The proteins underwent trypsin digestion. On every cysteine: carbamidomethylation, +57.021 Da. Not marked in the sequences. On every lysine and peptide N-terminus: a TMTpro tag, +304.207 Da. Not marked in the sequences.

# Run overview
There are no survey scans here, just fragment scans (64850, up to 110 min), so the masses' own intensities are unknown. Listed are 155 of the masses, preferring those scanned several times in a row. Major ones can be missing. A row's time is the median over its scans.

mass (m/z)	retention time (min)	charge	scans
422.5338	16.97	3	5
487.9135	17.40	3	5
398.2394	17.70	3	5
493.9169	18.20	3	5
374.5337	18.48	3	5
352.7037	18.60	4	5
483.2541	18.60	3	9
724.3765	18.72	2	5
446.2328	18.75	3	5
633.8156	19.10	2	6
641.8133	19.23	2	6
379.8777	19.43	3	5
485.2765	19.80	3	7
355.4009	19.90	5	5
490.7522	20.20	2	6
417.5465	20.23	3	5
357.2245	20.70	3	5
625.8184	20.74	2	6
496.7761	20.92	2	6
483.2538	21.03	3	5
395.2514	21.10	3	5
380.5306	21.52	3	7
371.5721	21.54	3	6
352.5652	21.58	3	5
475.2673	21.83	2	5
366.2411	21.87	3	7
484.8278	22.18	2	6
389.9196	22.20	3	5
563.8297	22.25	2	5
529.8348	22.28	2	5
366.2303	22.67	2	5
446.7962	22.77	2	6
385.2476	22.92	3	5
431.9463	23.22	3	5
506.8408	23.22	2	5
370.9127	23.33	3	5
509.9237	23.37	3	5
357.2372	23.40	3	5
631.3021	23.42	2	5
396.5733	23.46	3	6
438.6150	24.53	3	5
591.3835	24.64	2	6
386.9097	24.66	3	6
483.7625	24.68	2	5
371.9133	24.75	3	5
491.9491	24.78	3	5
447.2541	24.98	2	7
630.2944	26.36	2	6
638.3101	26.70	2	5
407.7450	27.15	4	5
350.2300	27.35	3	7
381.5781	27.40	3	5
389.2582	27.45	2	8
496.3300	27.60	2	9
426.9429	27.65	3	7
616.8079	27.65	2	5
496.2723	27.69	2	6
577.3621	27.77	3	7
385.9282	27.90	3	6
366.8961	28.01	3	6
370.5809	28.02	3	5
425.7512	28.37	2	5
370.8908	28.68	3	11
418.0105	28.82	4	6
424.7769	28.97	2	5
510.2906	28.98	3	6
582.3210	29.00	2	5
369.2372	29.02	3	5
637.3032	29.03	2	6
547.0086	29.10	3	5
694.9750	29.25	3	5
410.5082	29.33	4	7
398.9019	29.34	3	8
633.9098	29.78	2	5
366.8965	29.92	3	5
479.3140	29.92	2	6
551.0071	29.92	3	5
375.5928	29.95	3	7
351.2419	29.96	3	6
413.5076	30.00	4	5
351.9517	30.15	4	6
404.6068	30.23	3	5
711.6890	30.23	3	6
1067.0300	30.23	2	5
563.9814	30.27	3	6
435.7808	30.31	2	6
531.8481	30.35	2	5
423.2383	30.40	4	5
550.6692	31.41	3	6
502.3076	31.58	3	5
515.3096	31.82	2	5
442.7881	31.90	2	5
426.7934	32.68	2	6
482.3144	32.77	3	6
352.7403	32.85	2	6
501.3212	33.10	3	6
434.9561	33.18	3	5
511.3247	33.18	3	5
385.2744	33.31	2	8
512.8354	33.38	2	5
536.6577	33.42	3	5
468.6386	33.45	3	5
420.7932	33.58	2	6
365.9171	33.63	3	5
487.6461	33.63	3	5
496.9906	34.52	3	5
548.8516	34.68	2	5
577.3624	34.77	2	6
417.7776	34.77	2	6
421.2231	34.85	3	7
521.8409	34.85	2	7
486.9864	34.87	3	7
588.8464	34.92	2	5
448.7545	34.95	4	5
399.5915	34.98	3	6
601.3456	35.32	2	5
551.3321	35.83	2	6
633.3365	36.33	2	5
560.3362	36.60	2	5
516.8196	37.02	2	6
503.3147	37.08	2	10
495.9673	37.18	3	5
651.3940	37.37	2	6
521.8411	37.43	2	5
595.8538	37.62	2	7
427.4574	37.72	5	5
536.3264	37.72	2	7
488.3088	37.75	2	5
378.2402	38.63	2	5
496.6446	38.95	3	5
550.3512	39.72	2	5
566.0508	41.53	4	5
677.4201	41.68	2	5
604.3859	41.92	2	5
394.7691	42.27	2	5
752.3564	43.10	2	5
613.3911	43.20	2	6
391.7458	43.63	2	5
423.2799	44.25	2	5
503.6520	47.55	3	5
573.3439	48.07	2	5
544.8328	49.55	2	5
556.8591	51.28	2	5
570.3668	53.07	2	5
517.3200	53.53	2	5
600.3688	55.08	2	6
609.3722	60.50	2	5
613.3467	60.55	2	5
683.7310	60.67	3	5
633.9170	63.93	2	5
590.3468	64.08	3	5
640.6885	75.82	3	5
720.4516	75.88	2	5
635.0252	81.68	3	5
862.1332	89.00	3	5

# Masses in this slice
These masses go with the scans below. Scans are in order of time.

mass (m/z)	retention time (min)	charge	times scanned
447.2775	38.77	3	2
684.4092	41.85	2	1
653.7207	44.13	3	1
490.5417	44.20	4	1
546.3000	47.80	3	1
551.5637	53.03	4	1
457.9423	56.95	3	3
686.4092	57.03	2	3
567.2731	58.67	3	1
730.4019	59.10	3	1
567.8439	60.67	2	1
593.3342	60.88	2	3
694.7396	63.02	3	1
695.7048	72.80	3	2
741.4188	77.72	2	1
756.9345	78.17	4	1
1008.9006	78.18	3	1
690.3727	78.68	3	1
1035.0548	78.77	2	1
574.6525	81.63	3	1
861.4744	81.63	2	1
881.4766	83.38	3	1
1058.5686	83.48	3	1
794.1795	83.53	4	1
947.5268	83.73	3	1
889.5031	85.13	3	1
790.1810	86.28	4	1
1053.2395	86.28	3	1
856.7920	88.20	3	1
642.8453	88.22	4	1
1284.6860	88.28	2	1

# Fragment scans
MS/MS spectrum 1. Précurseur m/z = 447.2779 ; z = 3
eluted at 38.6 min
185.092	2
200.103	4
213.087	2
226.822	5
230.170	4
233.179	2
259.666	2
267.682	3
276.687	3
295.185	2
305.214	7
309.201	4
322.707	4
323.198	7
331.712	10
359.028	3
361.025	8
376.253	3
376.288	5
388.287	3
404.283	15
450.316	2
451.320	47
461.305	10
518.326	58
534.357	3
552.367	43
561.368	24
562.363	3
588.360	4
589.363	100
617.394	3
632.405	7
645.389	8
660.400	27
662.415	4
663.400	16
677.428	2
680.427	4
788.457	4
Fragment matches: internal AQ at 200.103, y2-18(2+) at 267.682, y2(2+) at 276.687, whole tag at 305.214, y3-18(2+) at 331.712, a1 at 376.288, b1 at 404.283, y1 at 451.320, b2 at 461.305, b3 at 518.326, y2-18 at 534.357, y2 at 552.367, a4 at 561.368, b4 at 589.363, a5 at 632.405, b5 at 660.400, y3-18 at 662.415, y3-17 at 663.400, y3 at 680.427, b6 at 788.457
Match: VGGAAQTK (near certain, 99%)

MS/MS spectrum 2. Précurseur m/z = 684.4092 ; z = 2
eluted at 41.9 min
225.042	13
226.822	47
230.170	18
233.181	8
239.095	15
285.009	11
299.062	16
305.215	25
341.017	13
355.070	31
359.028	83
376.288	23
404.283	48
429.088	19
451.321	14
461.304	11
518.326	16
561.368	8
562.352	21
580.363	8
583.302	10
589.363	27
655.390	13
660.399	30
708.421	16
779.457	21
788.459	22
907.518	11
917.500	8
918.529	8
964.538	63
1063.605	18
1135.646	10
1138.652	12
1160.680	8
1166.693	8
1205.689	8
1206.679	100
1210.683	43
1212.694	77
Compared with scan 1, this peptide measures about 27.99 Da heavier. Shared peaks include scan 1's b1, b2, b3, b4, b5, b6 and y1. Moved by the same mass: that scan's y2 to 580.363, y3 to 708.421.
Fragment matches: whole tag at 305.215, a1 at 376.288, b1 at 404.283, y1 at 451.321, b2 at 461.304, b3 at 518.326, a4 at 561.368, y2-18 at 562.352, y2 at 580.363, b4 at 589.363, b5 at 660.399, y3 at 708.421, y4 at 779.457, b6 at 788.459, y6 at 907.518, b7 at 917.500, y7 at 964.538
Match: VGGAAQT(+27.99)K (very likely, 90%)

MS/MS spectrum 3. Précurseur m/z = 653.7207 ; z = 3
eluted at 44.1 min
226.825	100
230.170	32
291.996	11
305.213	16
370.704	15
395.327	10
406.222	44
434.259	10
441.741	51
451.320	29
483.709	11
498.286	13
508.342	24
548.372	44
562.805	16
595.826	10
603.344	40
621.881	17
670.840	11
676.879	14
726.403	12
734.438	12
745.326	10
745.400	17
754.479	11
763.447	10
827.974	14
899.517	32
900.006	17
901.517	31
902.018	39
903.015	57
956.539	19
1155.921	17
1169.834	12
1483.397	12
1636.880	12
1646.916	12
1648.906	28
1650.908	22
Fragment matches: whole tag at 305.213, b1 at 434.259, y1 at 451.320, y2 at 508.342, b5(2+) at 603.344, b6(2+) at 676.879, b7(2+) at 726.403, y4 at 754.479, y8(2+) at 763.447, y6 at 956.539
Match: EKHSDFVGK (near certain, 99%)

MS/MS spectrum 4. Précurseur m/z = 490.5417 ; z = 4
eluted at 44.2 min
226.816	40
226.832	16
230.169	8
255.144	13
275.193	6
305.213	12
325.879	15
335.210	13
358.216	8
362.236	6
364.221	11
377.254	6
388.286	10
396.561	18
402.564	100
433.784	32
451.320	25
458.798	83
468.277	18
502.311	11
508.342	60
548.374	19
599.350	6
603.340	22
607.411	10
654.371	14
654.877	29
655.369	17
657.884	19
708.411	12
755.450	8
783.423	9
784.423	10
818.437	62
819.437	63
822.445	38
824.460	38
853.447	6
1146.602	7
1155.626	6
The same neutral mass as scan 3, at another charge and at about the same time. The peaks in common include that scan's b5(2+), y1 and y2.
Fragment matches: whole tag at 305.213, b3(3+) at 335.210, b4(3+) at 364.221, b5(3+) at 402.564, b2(2+) at 433.784, y1 at 451.320, b3(2+) at 502.311, y2 at 508.342, b5(2+) at 603.340, y3 at 607.411
Match: EKHSDFVGK (near certain, 99%)

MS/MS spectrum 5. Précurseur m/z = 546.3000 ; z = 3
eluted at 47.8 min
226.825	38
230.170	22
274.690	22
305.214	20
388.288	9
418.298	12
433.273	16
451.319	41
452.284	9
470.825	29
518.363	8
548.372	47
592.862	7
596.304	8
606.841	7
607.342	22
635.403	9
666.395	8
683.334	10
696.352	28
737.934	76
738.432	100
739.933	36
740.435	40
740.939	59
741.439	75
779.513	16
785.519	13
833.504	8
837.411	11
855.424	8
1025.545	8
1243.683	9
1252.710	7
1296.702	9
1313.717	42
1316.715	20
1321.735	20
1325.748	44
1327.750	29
Fragment matches: y2(2+) at 274.690, whole tag at 305.214, y1 at 451.319, y2 at 548.372, b3 at 596.304, y3 at 635.403, b4 at 683.334, b6-18 at 837.411, b6 at 855.424
Match: M(+15.99)SGSATFSPK (near certain, 99%)

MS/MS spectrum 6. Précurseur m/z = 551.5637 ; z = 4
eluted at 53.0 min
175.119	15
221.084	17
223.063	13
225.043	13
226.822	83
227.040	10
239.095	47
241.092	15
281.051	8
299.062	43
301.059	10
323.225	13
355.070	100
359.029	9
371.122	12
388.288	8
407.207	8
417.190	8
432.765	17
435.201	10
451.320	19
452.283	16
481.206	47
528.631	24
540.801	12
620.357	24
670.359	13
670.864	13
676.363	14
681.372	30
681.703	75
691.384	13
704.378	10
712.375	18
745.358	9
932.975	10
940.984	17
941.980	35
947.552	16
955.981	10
Fragment matches: y1 at 175.119, y4(2+) at 432.765, y10(3+) at 528.631, y6(2+) at 540.801, b3 at 620.357, b9(2+) at 670.359, b9(2+)+i at 670.864, b4 at 691.384
Match: LSDAYRITDKQER (very likely, 90%)

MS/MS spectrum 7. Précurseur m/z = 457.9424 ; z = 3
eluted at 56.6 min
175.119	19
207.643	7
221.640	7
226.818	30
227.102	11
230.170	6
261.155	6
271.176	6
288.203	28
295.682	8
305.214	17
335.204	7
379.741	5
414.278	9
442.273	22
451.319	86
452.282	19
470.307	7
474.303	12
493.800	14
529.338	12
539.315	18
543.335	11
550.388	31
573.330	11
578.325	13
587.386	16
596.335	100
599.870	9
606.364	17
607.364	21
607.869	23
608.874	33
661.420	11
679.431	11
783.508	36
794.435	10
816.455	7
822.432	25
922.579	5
Fragment matches: internal PE at 227.102, whole tag at 305.214, y4-18(2+) at 379.741, y1 at 451.319, b1 at 452.282, b2 at 539.315, y2 at 550.388, b3-18 at 578.325, b3 at 596.335, y3-18 at 661.420, y3 at 679.431, a5 at 794.435, b5 at 822.432
Match: FSGPEVK (near certain, 99%)

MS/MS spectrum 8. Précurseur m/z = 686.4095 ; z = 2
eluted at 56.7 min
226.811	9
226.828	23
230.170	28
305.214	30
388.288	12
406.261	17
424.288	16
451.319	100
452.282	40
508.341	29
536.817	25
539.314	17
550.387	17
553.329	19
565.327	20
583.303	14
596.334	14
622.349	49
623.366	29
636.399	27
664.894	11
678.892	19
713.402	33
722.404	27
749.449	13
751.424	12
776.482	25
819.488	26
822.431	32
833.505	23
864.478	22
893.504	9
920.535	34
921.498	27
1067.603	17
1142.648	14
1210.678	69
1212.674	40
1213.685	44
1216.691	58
The same neutral mass as scan 7, at another charge and at about the same time. The peaks in common include scan 7's b1, b2, b3, b5, y1 and y2.
Fragment matches: whole tag at 305.214, a1 at 424.288, y1 at 451.319, b1 at 452.282, b2 at 539.314, y2 at 550.387, b3 at 596.334, y4 at 776.482, b5 at 822.431, y5 at 833.505, a6 at 893.504, y6 at 920.535, b6 at 921.498
Match: FSGPEVK (near certain, 99%)

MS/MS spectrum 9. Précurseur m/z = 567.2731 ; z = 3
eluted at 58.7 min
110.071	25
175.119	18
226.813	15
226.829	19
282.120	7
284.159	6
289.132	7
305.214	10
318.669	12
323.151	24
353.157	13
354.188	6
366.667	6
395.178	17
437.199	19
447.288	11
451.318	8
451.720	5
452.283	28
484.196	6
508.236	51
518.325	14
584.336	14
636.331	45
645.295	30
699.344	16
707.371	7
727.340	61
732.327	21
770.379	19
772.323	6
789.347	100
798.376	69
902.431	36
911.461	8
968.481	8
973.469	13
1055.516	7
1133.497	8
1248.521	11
Fragment matches: immonium H at 110.071, y1 at 175.119, internal GSH at 282.120, y2-17 at 289.132, whole tag at 305.214, y5(2+) at 323.151, internal GSHA at 353.157, y6(2+) at 366.667, y7(2+) at 395.178, y3 at 437.199, y8(2+) at 451.720, b1 at 452.283, y4 at 508.236, y5 at 645.295, a3 at 699.344, b3 at 727.340, y6 at 732.327, a4 at 770.379, y7-17 at 772.323, y7 at 789.347, b4 at 798.376, y8 at 902.431, b5 at 911.461, b6 at 968.481, y9 at 973.469, b7 at 1055.516, y10 at 1133.497, y11 at 1248.521
Match: FDCALGSHAMMR (near certain, 99%)

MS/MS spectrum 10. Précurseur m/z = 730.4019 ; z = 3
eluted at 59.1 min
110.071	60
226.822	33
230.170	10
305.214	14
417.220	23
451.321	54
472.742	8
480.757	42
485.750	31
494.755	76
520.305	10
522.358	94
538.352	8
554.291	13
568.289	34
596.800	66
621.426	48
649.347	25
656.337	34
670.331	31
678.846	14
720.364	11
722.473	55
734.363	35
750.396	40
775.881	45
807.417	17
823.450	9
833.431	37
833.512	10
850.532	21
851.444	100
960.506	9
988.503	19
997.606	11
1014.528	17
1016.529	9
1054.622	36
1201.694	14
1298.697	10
Fragment matches: immonium H at 110.071, whole tag at 305.214, y1 at 451.321, b6-18(2+) at 485.750, b6(2+) at 494.755, b2 at 520.305, y2 at 522.358, b7(2+) at 568.289, b8(2+) at 596.800, y3 at 621.426, b3 at 649.347, b9(2+) at 670.331, y4 at 722.473, b10(2+) at 734.363, b4 at 750.396, b11-18(2+) at 775.881, a5 at 823.450, b5-18 at 833.431, y5-17 at 833.512, y5 at 850.532, b5 at 851.444, a6 at 960.506, b6 at 988.503, y6 at 997.606, y7 at 1054.622, y8 at 1201.694
Match: SQETTHFGFQTVAK (near certain, 99%)

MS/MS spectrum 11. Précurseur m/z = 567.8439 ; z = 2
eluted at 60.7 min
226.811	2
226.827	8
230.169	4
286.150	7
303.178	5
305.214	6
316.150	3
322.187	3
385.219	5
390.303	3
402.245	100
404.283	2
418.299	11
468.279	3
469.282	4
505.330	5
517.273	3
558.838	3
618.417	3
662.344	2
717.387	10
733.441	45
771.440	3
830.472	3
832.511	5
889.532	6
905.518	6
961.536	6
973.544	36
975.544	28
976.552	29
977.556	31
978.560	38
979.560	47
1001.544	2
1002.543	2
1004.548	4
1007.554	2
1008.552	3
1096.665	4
Fragment matches: y3-17 at 286.150, y3 at 303.178, whole tag at 305.214, internal SLD at 316.150, y4-17 at 385.219, a1 at 390.303, y4 at 402.245, b1 at 418.299, b2 at 505.330, y5 at 517.273, parent-18(2+) at 558.838, b3 at 618.417, y7 at 717.387, b4 at 733.441, b5 at 832.511, b6 at 889.532
Match: LSLDVGAR (near certain, 99%)

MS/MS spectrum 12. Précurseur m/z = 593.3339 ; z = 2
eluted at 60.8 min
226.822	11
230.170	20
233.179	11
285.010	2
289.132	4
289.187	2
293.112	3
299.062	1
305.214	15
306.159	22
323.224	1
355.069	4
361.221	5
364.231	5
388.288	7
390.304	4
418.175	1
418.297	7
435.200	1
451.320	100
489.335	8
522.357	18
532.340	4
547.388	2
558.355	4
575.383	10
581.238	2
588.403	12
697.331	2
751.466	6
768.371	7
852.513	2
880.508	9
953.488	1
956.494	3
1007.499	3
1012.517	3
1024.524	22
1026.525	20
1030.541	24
Fragment matches: y2-17 at 289.132, whole tag at 305.214, y2 at 306.159, a1 at 390.304, y3-17 at 418.175, b1 at 418.297, y3 at 435.200, b2 at 489.335, y4-17 at 581.238, b3 at 588.403, y5 at 697.331, b4 at 751.466, y6 at 768.371, a5 at 852.513, b5 at 880.508
Match: IAVYEMR (near certain, 99%)

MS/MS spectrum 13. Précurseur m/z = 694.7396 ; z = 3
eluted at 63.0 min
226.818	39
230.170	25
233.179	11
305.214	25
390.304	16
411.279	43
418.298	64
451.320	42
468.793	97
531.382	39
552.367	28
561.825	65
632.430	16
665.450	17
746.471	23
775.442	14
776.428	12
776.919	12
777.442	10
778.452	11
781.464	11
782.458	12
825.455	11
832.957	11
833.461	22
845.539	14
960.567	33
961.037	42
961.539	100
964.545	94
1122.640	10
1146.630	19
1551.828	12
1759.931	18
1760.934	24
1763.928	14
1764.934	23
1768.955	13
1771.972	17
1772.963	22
Fragment matches: whole tag at 305.214, a1 at 390.304, y4(2+) at 411.279, b1 at 418.298, y1 at 451.320, y5(2+) at 468.793, b2 at 531.382, y2 at 552.367, y7(2+) at 561.825, b3 at 632.430, y3 at 665.450, b4 at 746.471, y12(2+) at 832.957, b5 at 845.539, b6 at 960.567, y7 at 1122.640, b8 at 1146.630, y11 at 1551.828
Match: LITNVDADDRITK (near certain, 99%)

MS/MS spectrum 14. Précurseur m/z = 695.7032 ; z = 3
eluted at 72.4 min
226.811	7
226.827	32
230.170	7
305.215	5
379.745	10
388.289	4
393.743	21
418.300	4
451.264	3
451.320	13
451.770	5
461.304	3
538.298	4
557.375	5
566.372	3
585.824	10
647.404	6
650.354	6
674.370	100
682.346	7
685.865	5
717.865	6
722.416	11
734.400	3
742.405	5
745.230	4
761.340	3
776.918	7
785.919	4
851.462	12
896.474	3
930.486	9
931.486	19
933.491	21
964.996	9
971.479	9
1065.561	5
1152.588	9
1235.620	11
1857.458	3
Fragment matches: whole tag at 305.215, b4(2+) at 393.743, b1 at 418.300, y3 at 451.264, y4 at 538.298, b2-17 at 557.375, parent-64(3+) at 674.370, b9(2+) at 682.346, b10(2+) at 717.865, y6 at 722.416, y7 at 851.462, y9 at 1065.561, y10 at 1152.588, y11-64 at 1235.620
Match: LRPDM(+15.99)SVDEAISYIR (near certain, 99%)

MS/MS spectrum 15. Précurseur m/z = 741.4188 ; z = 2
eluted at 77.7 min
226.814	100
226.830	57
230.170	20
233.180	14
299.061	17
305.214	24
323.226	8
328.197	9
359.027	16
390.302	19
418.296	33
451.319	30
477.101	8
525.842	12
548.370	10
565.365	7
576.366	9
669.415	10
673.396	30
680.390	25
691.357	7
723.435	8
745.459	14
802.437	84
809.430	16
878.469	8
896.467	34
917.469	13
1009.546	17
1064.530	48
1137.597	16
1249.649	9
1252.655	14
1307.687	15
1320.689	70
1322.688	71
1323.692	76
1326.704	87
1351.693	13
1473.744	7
Fragment matches: whole tag at 305.214, y3-17 at 328.197, a1 at 390.302, b1 at 418.296, b2 at 565.365, y6 at 673.396, b3 at 680.390, y7 at 802.437, b4 at 809.430, b5 at 896.467, y8 at 917.469, b6 at 1009.546, y9 at 1064.530, b7 at 1137.597
Match: IFDESLQLGR (near certain, 99%)

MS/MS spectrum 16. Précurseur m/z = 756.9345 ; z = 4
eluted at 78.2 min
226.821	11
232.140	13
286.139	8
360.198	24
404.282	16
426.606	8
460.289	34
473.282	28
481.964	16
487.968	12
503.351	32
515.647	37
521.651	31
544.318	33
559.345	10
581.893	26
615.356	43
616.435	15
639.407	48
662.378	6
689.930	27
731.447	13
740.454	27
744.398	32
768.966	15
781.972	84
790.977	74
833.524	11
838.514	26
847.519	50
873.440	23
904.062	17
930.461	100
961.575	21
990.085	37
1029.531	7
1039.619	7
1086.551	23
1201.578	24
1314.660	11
Fragment matches: y2 at 232.140, internal IDG at 286.139, y3 at 360.198, b1 at 404.282, y4 at 473.282, b2 at 503.351, y5 at 544.318, b5(2+) at 581.893, b3 at 616.435, b6(2+) at 639.407, internal NKD at 662.378, b7(2+) at 689.930, b8-18(2+) at 731.447, b8(2+) at 740.454, b9-18(2+) at 781.972, b9(2+) at 790.977, b10-18(2+) at 838.514, b10(2+) at 847.519, b11(2+) at 904.062, b12(2+) at 961.575, b13(2+) at 990.085, b14(2+) at 1039.619
Match: VVINKDTTTIIDGVGEESAIQGR isolated at M+1 (very likely, 90%)

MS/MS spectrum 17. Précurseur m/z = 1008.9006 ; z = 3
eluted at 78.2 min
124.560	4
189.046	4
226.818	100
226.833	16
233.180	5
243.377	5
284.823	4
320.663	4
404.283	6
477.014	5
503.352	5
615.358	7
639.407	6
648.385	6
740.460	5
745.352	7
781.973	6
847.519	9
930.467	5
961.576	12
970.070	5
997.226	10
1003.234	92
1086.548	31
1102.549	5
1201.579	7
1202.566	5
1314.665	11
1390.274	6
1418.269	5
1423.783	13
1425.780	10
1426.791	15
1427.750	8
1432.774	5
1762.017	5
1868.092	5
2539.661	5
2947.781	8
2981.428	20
Fragment matches: b1 at 404.283, b2 at 503.352, b6(2+) at 639.407, b8(2+) at 740.460, b9-18(2+) at 781.973, b10(2+) at 847.519, b12(2+) at 961.576, y11 at 1102.549
Match: VVINKDTTTIIDGVGEESAIQGR isolated at M+1 (very likely, 90%)

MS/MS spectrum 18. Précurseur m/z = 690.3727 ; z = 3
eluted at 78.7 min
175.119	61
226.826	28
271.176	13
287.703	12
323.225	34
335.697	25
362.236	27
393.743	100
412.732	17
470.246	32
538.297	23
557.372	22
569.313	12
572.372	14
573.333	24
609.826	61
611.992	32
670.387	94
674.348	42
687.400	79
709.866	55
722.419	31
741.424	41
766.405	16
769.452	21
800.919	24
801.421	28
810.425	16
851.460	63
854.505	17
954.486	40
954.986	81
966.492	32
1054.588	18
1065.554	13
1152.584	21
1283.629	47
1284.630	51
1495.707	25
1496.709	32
Compared with scan 14, the neutral mass is about 15.99 Da lighter. Shared peaks include scan 14's b4(2+), y4, y6, y7, y9 and y10. Moved by the same mass, divided by the ion's charge: that scan's b9(2+) to 674.348, b10(2+) to 709.866.
Fragment matches: y1 at 175.119, y2-17 at 271.176, b2(2+) at 287.703, b4(2+) at 393.743, y4 at 538.297, b2-17 at 557.372, b8(2+) at 609.826, b9(2+) at 674.348, b10(2+) at 709.866, y6 at 722.419, b11(2+) at 766.405, b4-17 at 769.452, b12-18(2+) at 800.919, b12-18(2+)+i at 801.421, y7 at 851.460, y8 at 966.492, y9 at 1065.554, y10 at 1152.584, y11 at 1283.629, y11+i at 1284.630, y13 at 1495.707, y13+i at 1496.709
Match: LRPDMSVDEAISYIR (near certain, 99%)

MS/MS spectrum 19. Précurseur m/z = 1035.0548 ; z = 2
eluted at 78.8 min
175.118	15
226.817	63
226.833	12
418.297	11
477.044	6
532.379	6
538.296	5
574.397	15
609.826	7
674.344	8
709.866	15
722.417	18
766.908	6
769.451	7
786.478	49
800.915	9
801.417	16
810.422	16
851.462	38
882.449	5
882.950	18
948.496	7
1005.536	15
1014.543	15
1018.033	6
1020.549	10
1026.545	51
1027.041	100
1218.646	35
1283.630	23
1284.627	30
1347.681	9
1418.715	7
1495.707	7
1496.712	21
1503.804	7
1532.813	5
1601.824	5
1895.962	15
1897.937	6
The same neutral mass as scan 18, at another charge and at about the same time. The peaks in common include scan 18's b9(2+), b10(2+), y1, y4, y6, y7, y11 and y13.
Fragment matches: y1 at 175.118, b1 at 418.297, y4 at 538.296, b2 at 574.397, b8(2+) at 609.826, b9(2+) at 674.344, b10(2+) at 709.866, y6 at 722.417, b4-17 at 769.451, b4 at 786.478, b12-18(2+) at 800.915, b12-17(2+) at 801.417, y7 at 851.462, b13-18(2+) at 882.449, b13-17(2+) at 882.950, parent-17(2+) at 1026.545, parent-17(2+)+i at 1027.041, b8 at 1218.646, y11 at 1283.630, y11+i at 1284.627, b9 at 1347.681, b10 at 1418.715, y13 at 1495.707, b12-17 at 1601.824
Match: LRPDMSVDEAISYIR (near certain, 99%)

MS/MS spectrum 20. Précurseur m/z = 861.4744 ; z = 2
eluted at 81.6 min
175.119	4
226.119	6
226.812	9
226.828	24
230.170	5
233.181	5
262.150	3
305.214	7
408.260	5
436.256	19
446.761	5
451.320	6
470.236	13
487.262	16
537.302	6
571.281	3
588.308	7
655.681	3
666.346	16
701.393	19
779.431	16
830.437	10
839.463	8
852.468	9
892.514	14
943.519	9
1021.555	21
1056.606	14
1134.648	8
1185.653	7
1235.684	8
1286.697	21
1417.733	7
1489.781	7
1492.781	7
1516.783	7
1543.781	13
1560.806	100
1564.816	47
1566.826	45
Fragment matches: y1 at 175.119, internal PQ at 226.119, y2 at 262.150, whole tag at 305.214, a1 at 408.260, b1 at 436.256, y4-17 at 470.236, y4 at 487.262, b2 at 537.302, y5-17 at 571.281, y5 at 588.308, b3 at 666.346, y6 at 701.393, b4 at 779.431, y7 at 830.437, parent-18(2+) at 852.468, b5 at 892.514, y8 at 943.519, b6 at 1021.555, y9 at 1056.606, b7 at 1134.648, y10 at 1185.653, b8 at 1235.684, y11 at 1286.697
Match: MTELLELTPQSR (near certain, 99%)

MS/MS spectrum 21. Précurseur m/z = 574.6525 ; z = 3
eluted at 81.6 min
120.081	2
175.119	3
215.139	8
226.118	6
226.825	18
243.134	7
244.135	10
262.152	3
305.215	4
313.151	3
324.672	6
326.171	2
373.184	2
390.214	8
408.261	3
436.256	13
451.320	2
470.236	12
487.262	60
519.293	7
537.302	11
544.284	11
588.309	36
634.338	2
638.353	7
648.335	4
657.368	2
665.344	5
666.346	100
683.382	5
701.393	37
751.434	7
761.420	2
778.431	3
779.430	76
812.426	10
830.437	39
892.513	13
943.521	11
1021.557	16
The same neutral mass as scan 20, at another charge and at about the same time. Shared peaks include that scan's b6, y1, y2, y4, y5, y6, y7 and y8.
Fragment matches: y1 at 175.119, internal LT at 215.139, internal PQ at 226.118, internal EL at 243.134, y4(2+) at 244.135, y2 at 262.152, whole tag at 305.215, internal PQS at 313.151, y3-17 at 373.184, y3 at 390.214, a1 at 408.261, b1 at 436.256, y4-17 at 470.236, y4 at 487.262, b2-18 at 519.293, b2 at 537.302, y5 at 588.309, a3 at 638.353, b3-18 at 648.335, b3 at 666.346, y6-18 at 683.382, y6 at 701.393, a4 at 751.434, b4-18 at 761.420, b4 at 779.430, y7-18 at 812.426, y7 at 830.437, b5 at 892.513, y8 at 943.521, b6 at 1021.557
Match: MTELLELTPQSR (near certain, 99%)

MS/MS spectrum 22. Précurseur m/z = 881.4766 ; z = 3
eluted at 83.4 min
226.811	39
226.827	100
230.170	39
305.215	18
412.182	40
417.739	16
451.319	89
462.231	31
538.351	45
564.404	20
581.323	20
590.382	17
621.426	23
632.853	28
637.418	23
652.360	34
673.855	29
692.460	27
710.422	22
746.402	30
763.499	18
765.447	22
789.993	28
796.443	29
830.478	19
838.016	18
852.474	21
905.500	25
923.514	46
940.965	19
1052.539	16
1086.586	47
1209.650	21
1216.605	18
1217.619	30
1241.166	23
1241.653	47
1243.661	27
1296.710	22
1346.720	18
Fragment matches: whole tag at 305.215, y1 at 451.319, y2 at 564.404, b2 at 581.323, y3 at 621.426, b3 at 652.360, y10(2+) at 673.855, y4 at 692.460, y5 at 763.499, b4 at 765.447, b5 at 852.474, b6-18 at 905.500, b6 at 923.514, b7 at 1086.586, y9 at 1209.650, b9 at 1296.710, y10 at 1346.720
Match: FEAISAYPIHGMEEAAGIK (near certain, 99%)

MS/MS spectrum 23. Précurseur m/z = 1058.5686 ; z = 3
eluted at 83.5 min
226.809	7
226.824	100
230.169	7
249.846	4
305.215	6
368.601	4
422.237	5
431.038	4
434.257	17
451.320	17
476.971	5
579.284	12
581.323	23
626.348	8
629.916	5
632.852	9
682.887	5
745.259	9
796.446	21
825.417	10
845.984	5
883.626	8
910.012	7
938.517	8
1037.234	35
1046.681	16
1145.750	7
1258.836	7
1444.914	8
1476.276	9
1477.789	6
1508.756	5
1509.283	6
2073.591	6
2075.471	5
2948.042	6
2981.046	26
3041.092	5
Fragment matches: whole tag at 305.215, b1 at 434.257, y1 at 451.320, b2 at 581.323, y5(2+) at 629.916, b4 at 825.417, y2 at 883.626, parent-64(3+) at 1037.234, y3 at 1046.681, y4 at 1145.750, y5 at 1258.836, y7 at 1444.914
Match: EFPM(+15.99)FNASIDDAAGEIVYKK (toss-up, 60%); alternatively EFPM(+15.99)FNASIDDAAGELVYKK (long shot, 30%)
I/L variants: identical fragment masses.

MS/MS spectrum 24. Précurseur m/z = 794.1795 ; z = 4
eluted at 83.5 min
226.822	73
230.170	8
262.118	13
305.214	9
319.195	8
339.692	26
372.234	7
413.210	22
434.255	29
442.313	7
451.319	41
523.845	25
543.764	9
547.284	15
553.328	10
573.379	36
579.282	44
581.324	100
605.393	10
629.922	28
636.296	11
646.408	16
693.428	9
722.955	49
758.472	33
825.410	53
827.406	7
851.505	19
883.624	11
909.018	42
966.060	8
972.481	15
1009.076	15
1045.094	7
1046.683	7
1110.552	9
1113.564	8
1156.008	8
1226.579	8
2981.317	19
Fragment matches: internal FN at 262.118, whole tag at 305.214, b1 at 434.255, y2(2+) at 442.313, y1 at 451.319, y3(2+) at 523.845, a2 at 553.328, y4(2+) at 573.379, b2 at 581.324, y5(2+) at 629.922, y7(2+) at 722.955, y8(2+) at 758.472, b4 at 825.410, y10(2+) at 851.505, y2 at 883.624, y11(2+) at 909.018, b5 at 972.481, y13(2+) at 1009.076, y3 at 1046.683, b8-18 at 1226.579
Match: EFPM(+15.99)FNASIDDAAGEIVYKK (likely, 65%); alternatively EFPM(+15.99)FNASIDDAAGELVYKK (long shot, 35%)
I/L variants: identical fragment masses.

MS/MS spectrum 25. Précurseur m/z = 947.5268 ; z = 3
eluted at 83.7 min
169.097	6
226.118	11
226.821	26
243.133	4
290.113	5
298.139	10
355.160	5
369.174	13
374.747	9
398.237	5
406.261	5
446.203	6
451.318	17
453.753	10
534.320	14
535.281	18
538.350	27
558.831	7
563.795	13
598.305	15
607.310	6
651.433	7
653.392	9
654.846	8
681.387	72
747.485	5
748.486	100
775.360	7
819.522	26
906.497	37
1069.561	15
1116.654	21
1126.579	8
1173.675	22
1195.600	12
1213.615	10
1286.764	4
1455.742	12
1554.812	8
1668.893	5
Fragment matches: internal PA at 169.097, internal PQ at 226.118, internal IE at 243.133, internal PAE at 298.139, internal GPAE at 355.160, internal PAEA at 369.174, y4(2+) at 374.747, b1 at 406.261, internal PQYG at 446.203, y1 at 451.318, b2 at 534.320, y2 at 538.350, y8(2+) at 558.831, y3 at 651.433, a3 at 653.392, b3 at 681.387, y4 at 748.486, y5 at 819.522, b5 at 906.497, b6 at 1069.561, y8 at 1116.654, b7 at 1126.579, y9 at 1173.675, b8-18 at 1195.600, b8 at 1213.615, y10 at 1286.764, b10 at 1455.742, b11 at 1554.812
Match: TQFPQYGSIEVLGPAEAPLSK (near certain, 99%)

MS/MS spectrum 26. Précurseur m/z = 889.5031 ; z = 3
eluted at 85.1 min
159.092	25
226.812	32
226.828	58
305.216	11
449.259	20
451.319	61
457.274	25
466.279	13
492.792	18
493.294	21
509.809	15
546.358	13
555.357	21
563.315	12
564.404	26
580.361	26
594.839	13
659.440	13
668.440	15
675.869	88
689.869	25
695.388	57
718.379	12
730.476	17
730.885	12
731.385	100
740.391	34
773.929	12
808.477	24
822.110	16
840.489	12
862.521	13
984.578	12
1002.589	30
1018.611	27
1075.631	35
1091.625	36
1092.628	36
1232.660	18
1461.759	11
Fragment matches: immonium W at 159.092, whole tag at 305.216, y1 at 451.319, b3 at 546.358, y2 at 564.404, b4 at 659.440, b5 at 730.476, y11-17(2+) at 730.885, y11-17(2+)+i at 731.385, y5-17 at 862.521, b8-18 at 984.578, b8 at 1002.589, y7 at 1091.625, y7+i at 1092.628
Match: VAALANSAWAESVPDSEVLK isolated at M+1 (very likely, 90%)

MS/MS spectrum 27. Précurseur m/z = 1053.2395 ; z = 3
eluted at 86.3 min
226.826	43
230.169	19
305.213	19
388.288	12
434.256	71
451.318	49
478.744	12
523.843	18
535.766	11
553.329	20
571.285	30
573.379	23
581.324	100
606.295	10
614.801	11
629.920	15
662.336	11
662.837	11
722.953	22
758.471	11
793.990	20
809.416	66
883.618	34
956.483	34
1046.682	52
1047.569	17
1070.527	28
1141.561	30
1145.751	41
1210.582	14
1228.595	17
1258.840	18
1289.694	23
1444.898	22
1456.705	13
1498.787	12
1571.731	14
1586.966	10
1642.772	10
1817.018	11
Fragment matches: whole tag at 305.213, b1 at 434.256, y1 at 451.318, y3(2+) at 523.843, a2 at 553.329, y4(2+) at 573.379, b2 at 581.324, y5(2+) at 629.920, y7(2+) at 722.953, y8(2+) at 758.471, y9(2+) at 793.990, b4 at 809.416, y2 at 883.618, b5 at 956.483, y3 at 1046.682, parent-17(3+) at 1047.569, b6 at 1070.527, b7 at 1141.561, y4 at 1145.751, b8-18 at 1210.582, b8 at 1228.595, y5 at 1258.840, y7 at 1444.898, b10 at 1456.705, b11 at 1571.731, y9 at 1586.966, b12 at 1642.772, y11 at 1817.018
Match: EFPMFNASIDDAAGEIVYKK (likely, 65%); alternatively EFPMFNASIDDAAGELVYKK (long shot, 35%)
I/L variants: identical fragment masses.

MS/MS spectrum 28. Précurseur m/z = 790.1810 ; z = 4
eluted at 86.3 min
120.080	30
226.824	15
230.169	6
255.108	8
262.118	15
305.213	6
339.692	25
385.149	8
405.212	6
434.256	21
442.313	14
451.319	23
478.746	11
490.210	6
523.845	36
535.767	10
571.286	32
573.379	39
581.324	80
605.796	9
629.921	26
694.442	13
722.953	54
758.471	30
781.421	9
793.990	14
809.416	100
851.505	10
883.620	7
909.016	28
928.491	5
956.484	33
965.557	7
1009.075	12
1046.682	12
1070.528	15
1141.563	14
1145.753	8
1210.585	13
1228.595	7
Fragment matches: immonium F at 120.080, internal FN at 262.118, whole tag at 305.213, b1 at 434.256, y2(2+) at 442.313, y1 at 451.319, internal PMFN at 490.210, y3(2+) at 523.845, y4(2+) at 573.379, b2 at 581.324, y5(2+) at 629.921, y6(2+) at 694.442, y7(2+) at 722.953, y8(2+) at 758.471, a4 at 781.421, y9(2+) at 793.990, b4 at 809.416, y10(2+) at 851.505, y2 at 883.620, y11(2+) at 909.016, a5 at 928.491, b5 at 956.484, y12(2+) at 965.557, y13(2+) at 1009.075, y3 at 1046.682, b6 at 1070.528, b7 at 1141.563, y4 at 1145.753, b8-18 at 1210.585, b8 at 1228.595
Match: EFPMFNASIDDAAGEIVYKK (likely, 65%); alternatively EFPMFNASIDDAAGELVYKK (long shot, 35%)
I/L variants: identical fragment masses.

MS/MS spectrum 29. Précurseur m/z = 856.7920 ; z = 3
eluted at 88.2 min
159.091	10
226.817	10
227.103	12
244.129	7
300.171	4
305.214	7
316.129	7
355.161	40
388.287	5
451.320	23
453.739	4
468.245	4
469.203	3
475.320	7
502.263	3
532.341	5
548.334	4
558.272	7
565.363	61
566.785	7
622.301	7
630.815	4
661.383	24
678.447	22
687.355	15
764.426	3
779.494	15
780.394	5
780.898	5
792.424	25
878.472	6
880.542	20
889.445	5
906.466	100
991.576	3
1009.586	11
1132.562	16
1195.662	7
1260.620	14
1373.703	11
Fragment matches: immonium W at 159.091, internal PE at 227.103, internal LW at 300.171, whole tag at 305.214, internal WE at 316.129, internal PEQ at 355.161, y1 at 451.320, internal PEQL at 468.245, internal NPEQ at 469.203, b2 at 475.320, b3 at 532.341, y2-17 at 548.334, y2 at 565.363, b4 at 661.383, y3 at 678.447, a5 at 764.426, y4 at 779.494, b5 at 792.424, a6 at 878.472, y5 at 880.542, b6-17 at 889.445, b6 at 906.466, y6-18 at 991.576, y6 at 1009.586, b8 at 1132.562, y7 at 1195.662, b9 at 1260.620, b10 at 1373.703
Match: GLGEMNPEQLWETTLNK (near certain, 99%)

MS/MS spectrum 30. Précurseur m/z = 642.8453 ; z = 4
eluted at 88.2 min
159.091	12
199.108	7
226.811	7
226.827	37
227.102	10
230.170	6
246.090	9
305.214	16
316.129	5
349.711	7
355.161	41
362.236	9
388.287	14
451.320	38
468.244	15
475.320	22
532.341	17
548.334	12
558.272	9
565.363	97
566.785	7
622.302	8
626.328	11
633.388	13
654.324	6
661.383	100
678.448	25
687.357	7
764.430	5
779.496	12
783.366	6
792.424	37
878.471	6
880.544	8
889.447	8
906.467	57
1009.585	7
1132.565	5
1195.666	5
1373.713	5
Same neutral mass as scan 29, at another charge and at about the same time. Recurring here: scan 29's b10, y1, y2, y3, y4, y5, y6 and y7.
Fragment matches: immonium W at 159.091, internal PE-28 at 199.108, internal PE at 227.102, internal MN at 246.090, whole tag at 305.214, internal WE at 316.129, internal PEQ at 355.161, b1 at 362.236, y1 at 451.320, internal PEQL at 468.244, b2 at 475.320, b3 at 532.341, y2-17 at 548.334, y2 at 565.363, a4 at 633.388, internal PEQLW at 654.324, b4 at 661.383, y3 at 678.448, a5 at 764.430, y4 at 779.496, internal PEQLWE at 783.366, b5 at 792.424, a6 at 878.471, y5 at 880.544, b6-17 at 889.447, b6 at 906.467, y6 at 1009.585, b8 at 1132.565, y7 at 1195.666, b10 at 1373.713
Match: GLGEMNPEQLWETTLNK (near certain, 99%)

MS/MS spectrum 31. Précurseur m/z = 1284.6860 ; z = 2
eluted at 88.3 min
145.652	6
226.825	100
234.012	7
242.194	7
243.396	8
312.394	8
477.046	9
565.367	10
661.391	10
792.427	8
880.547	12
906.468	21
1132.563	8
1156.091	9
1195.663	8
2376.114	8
The same neutral mass as scan 29, in a different charge state and at about the same time. Shared peaks include that scan's b4, b5, b6, b8, y2, y5 and y7.
Fragment matches: y2 at 565.367, b4 at 661.391, b5 at 792.427, y5 at 880.547, b6 at 906.468, b8 at 1132.563, y7 at 1195.663
Match: GLGEMNPEQLWETTLNK (very likely, 90%)

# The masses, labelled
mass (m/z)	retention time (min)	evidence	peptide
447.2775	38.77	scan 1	VGGAAQTK
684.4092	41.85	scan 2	VGGAAQT(+27.99)K
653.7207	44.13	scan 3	EKHSDFVGK
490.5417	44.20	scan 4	EKHSDFVGK
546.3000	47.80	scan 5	M(+15.99)SGSATFSPK
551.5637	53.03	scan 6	LSDAYRITDKQER
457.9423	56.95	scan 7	FSGPEVK
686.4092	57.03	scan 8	FSGPEVK
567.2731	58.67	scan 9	FDCALGSHAMMR
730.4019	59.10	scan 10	SQETTHFGFQTVAK
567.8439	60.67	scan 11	LSLDVGAR
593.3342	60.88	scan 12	IAVYEMR
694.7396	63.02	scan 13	LITNVDADDRITK
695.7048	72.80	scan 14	LRPDM(+15.99)SVDEAISYIR
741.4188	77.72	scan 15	IFDESLQLGR
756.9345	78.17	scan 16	VVINKDTTTIIDGVGEESAIQGR isolated at M+1
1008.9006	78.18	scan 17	VVINKDTTTIIDGVGEESAIQGR isolated at M+1
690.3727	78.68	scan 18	LRPDMSVDEAISYIR
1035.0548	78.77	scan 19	LRPDMSVDEAISYIR
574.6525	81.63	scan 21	MTELLELTPQSR
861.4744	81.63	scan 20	MTELLELTPQSR
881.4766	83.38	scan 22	FEAISAYPIHGMEEAAGIK
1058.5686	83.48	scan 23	EFPM(+15.99)FNASIDDAAGEIVYKK (I or L uncertain)
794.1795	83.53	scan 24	EFPM(+15.99)FNASIDDAAGEIVYKK (I or L uncertain)
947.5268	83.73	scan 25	TQFPQYGSIEVLGPAEAPLSK
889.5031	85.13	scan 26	VAALANSAWAESVPDSEVLK isolated at M+1
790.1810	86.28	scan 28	EFPMFNASIDDAAGEIVYKK (I or L uncertain)
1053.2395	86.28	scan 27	EFPMFNASIDDAAGEIVYKK (I or L uncertain)
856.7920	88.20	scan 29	GLGEMNPEQLWETTLNK
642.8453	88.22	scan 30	GLGEMNPEQLWETTLNK
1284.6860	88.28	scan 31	GLGEMNPEQLWETTLNK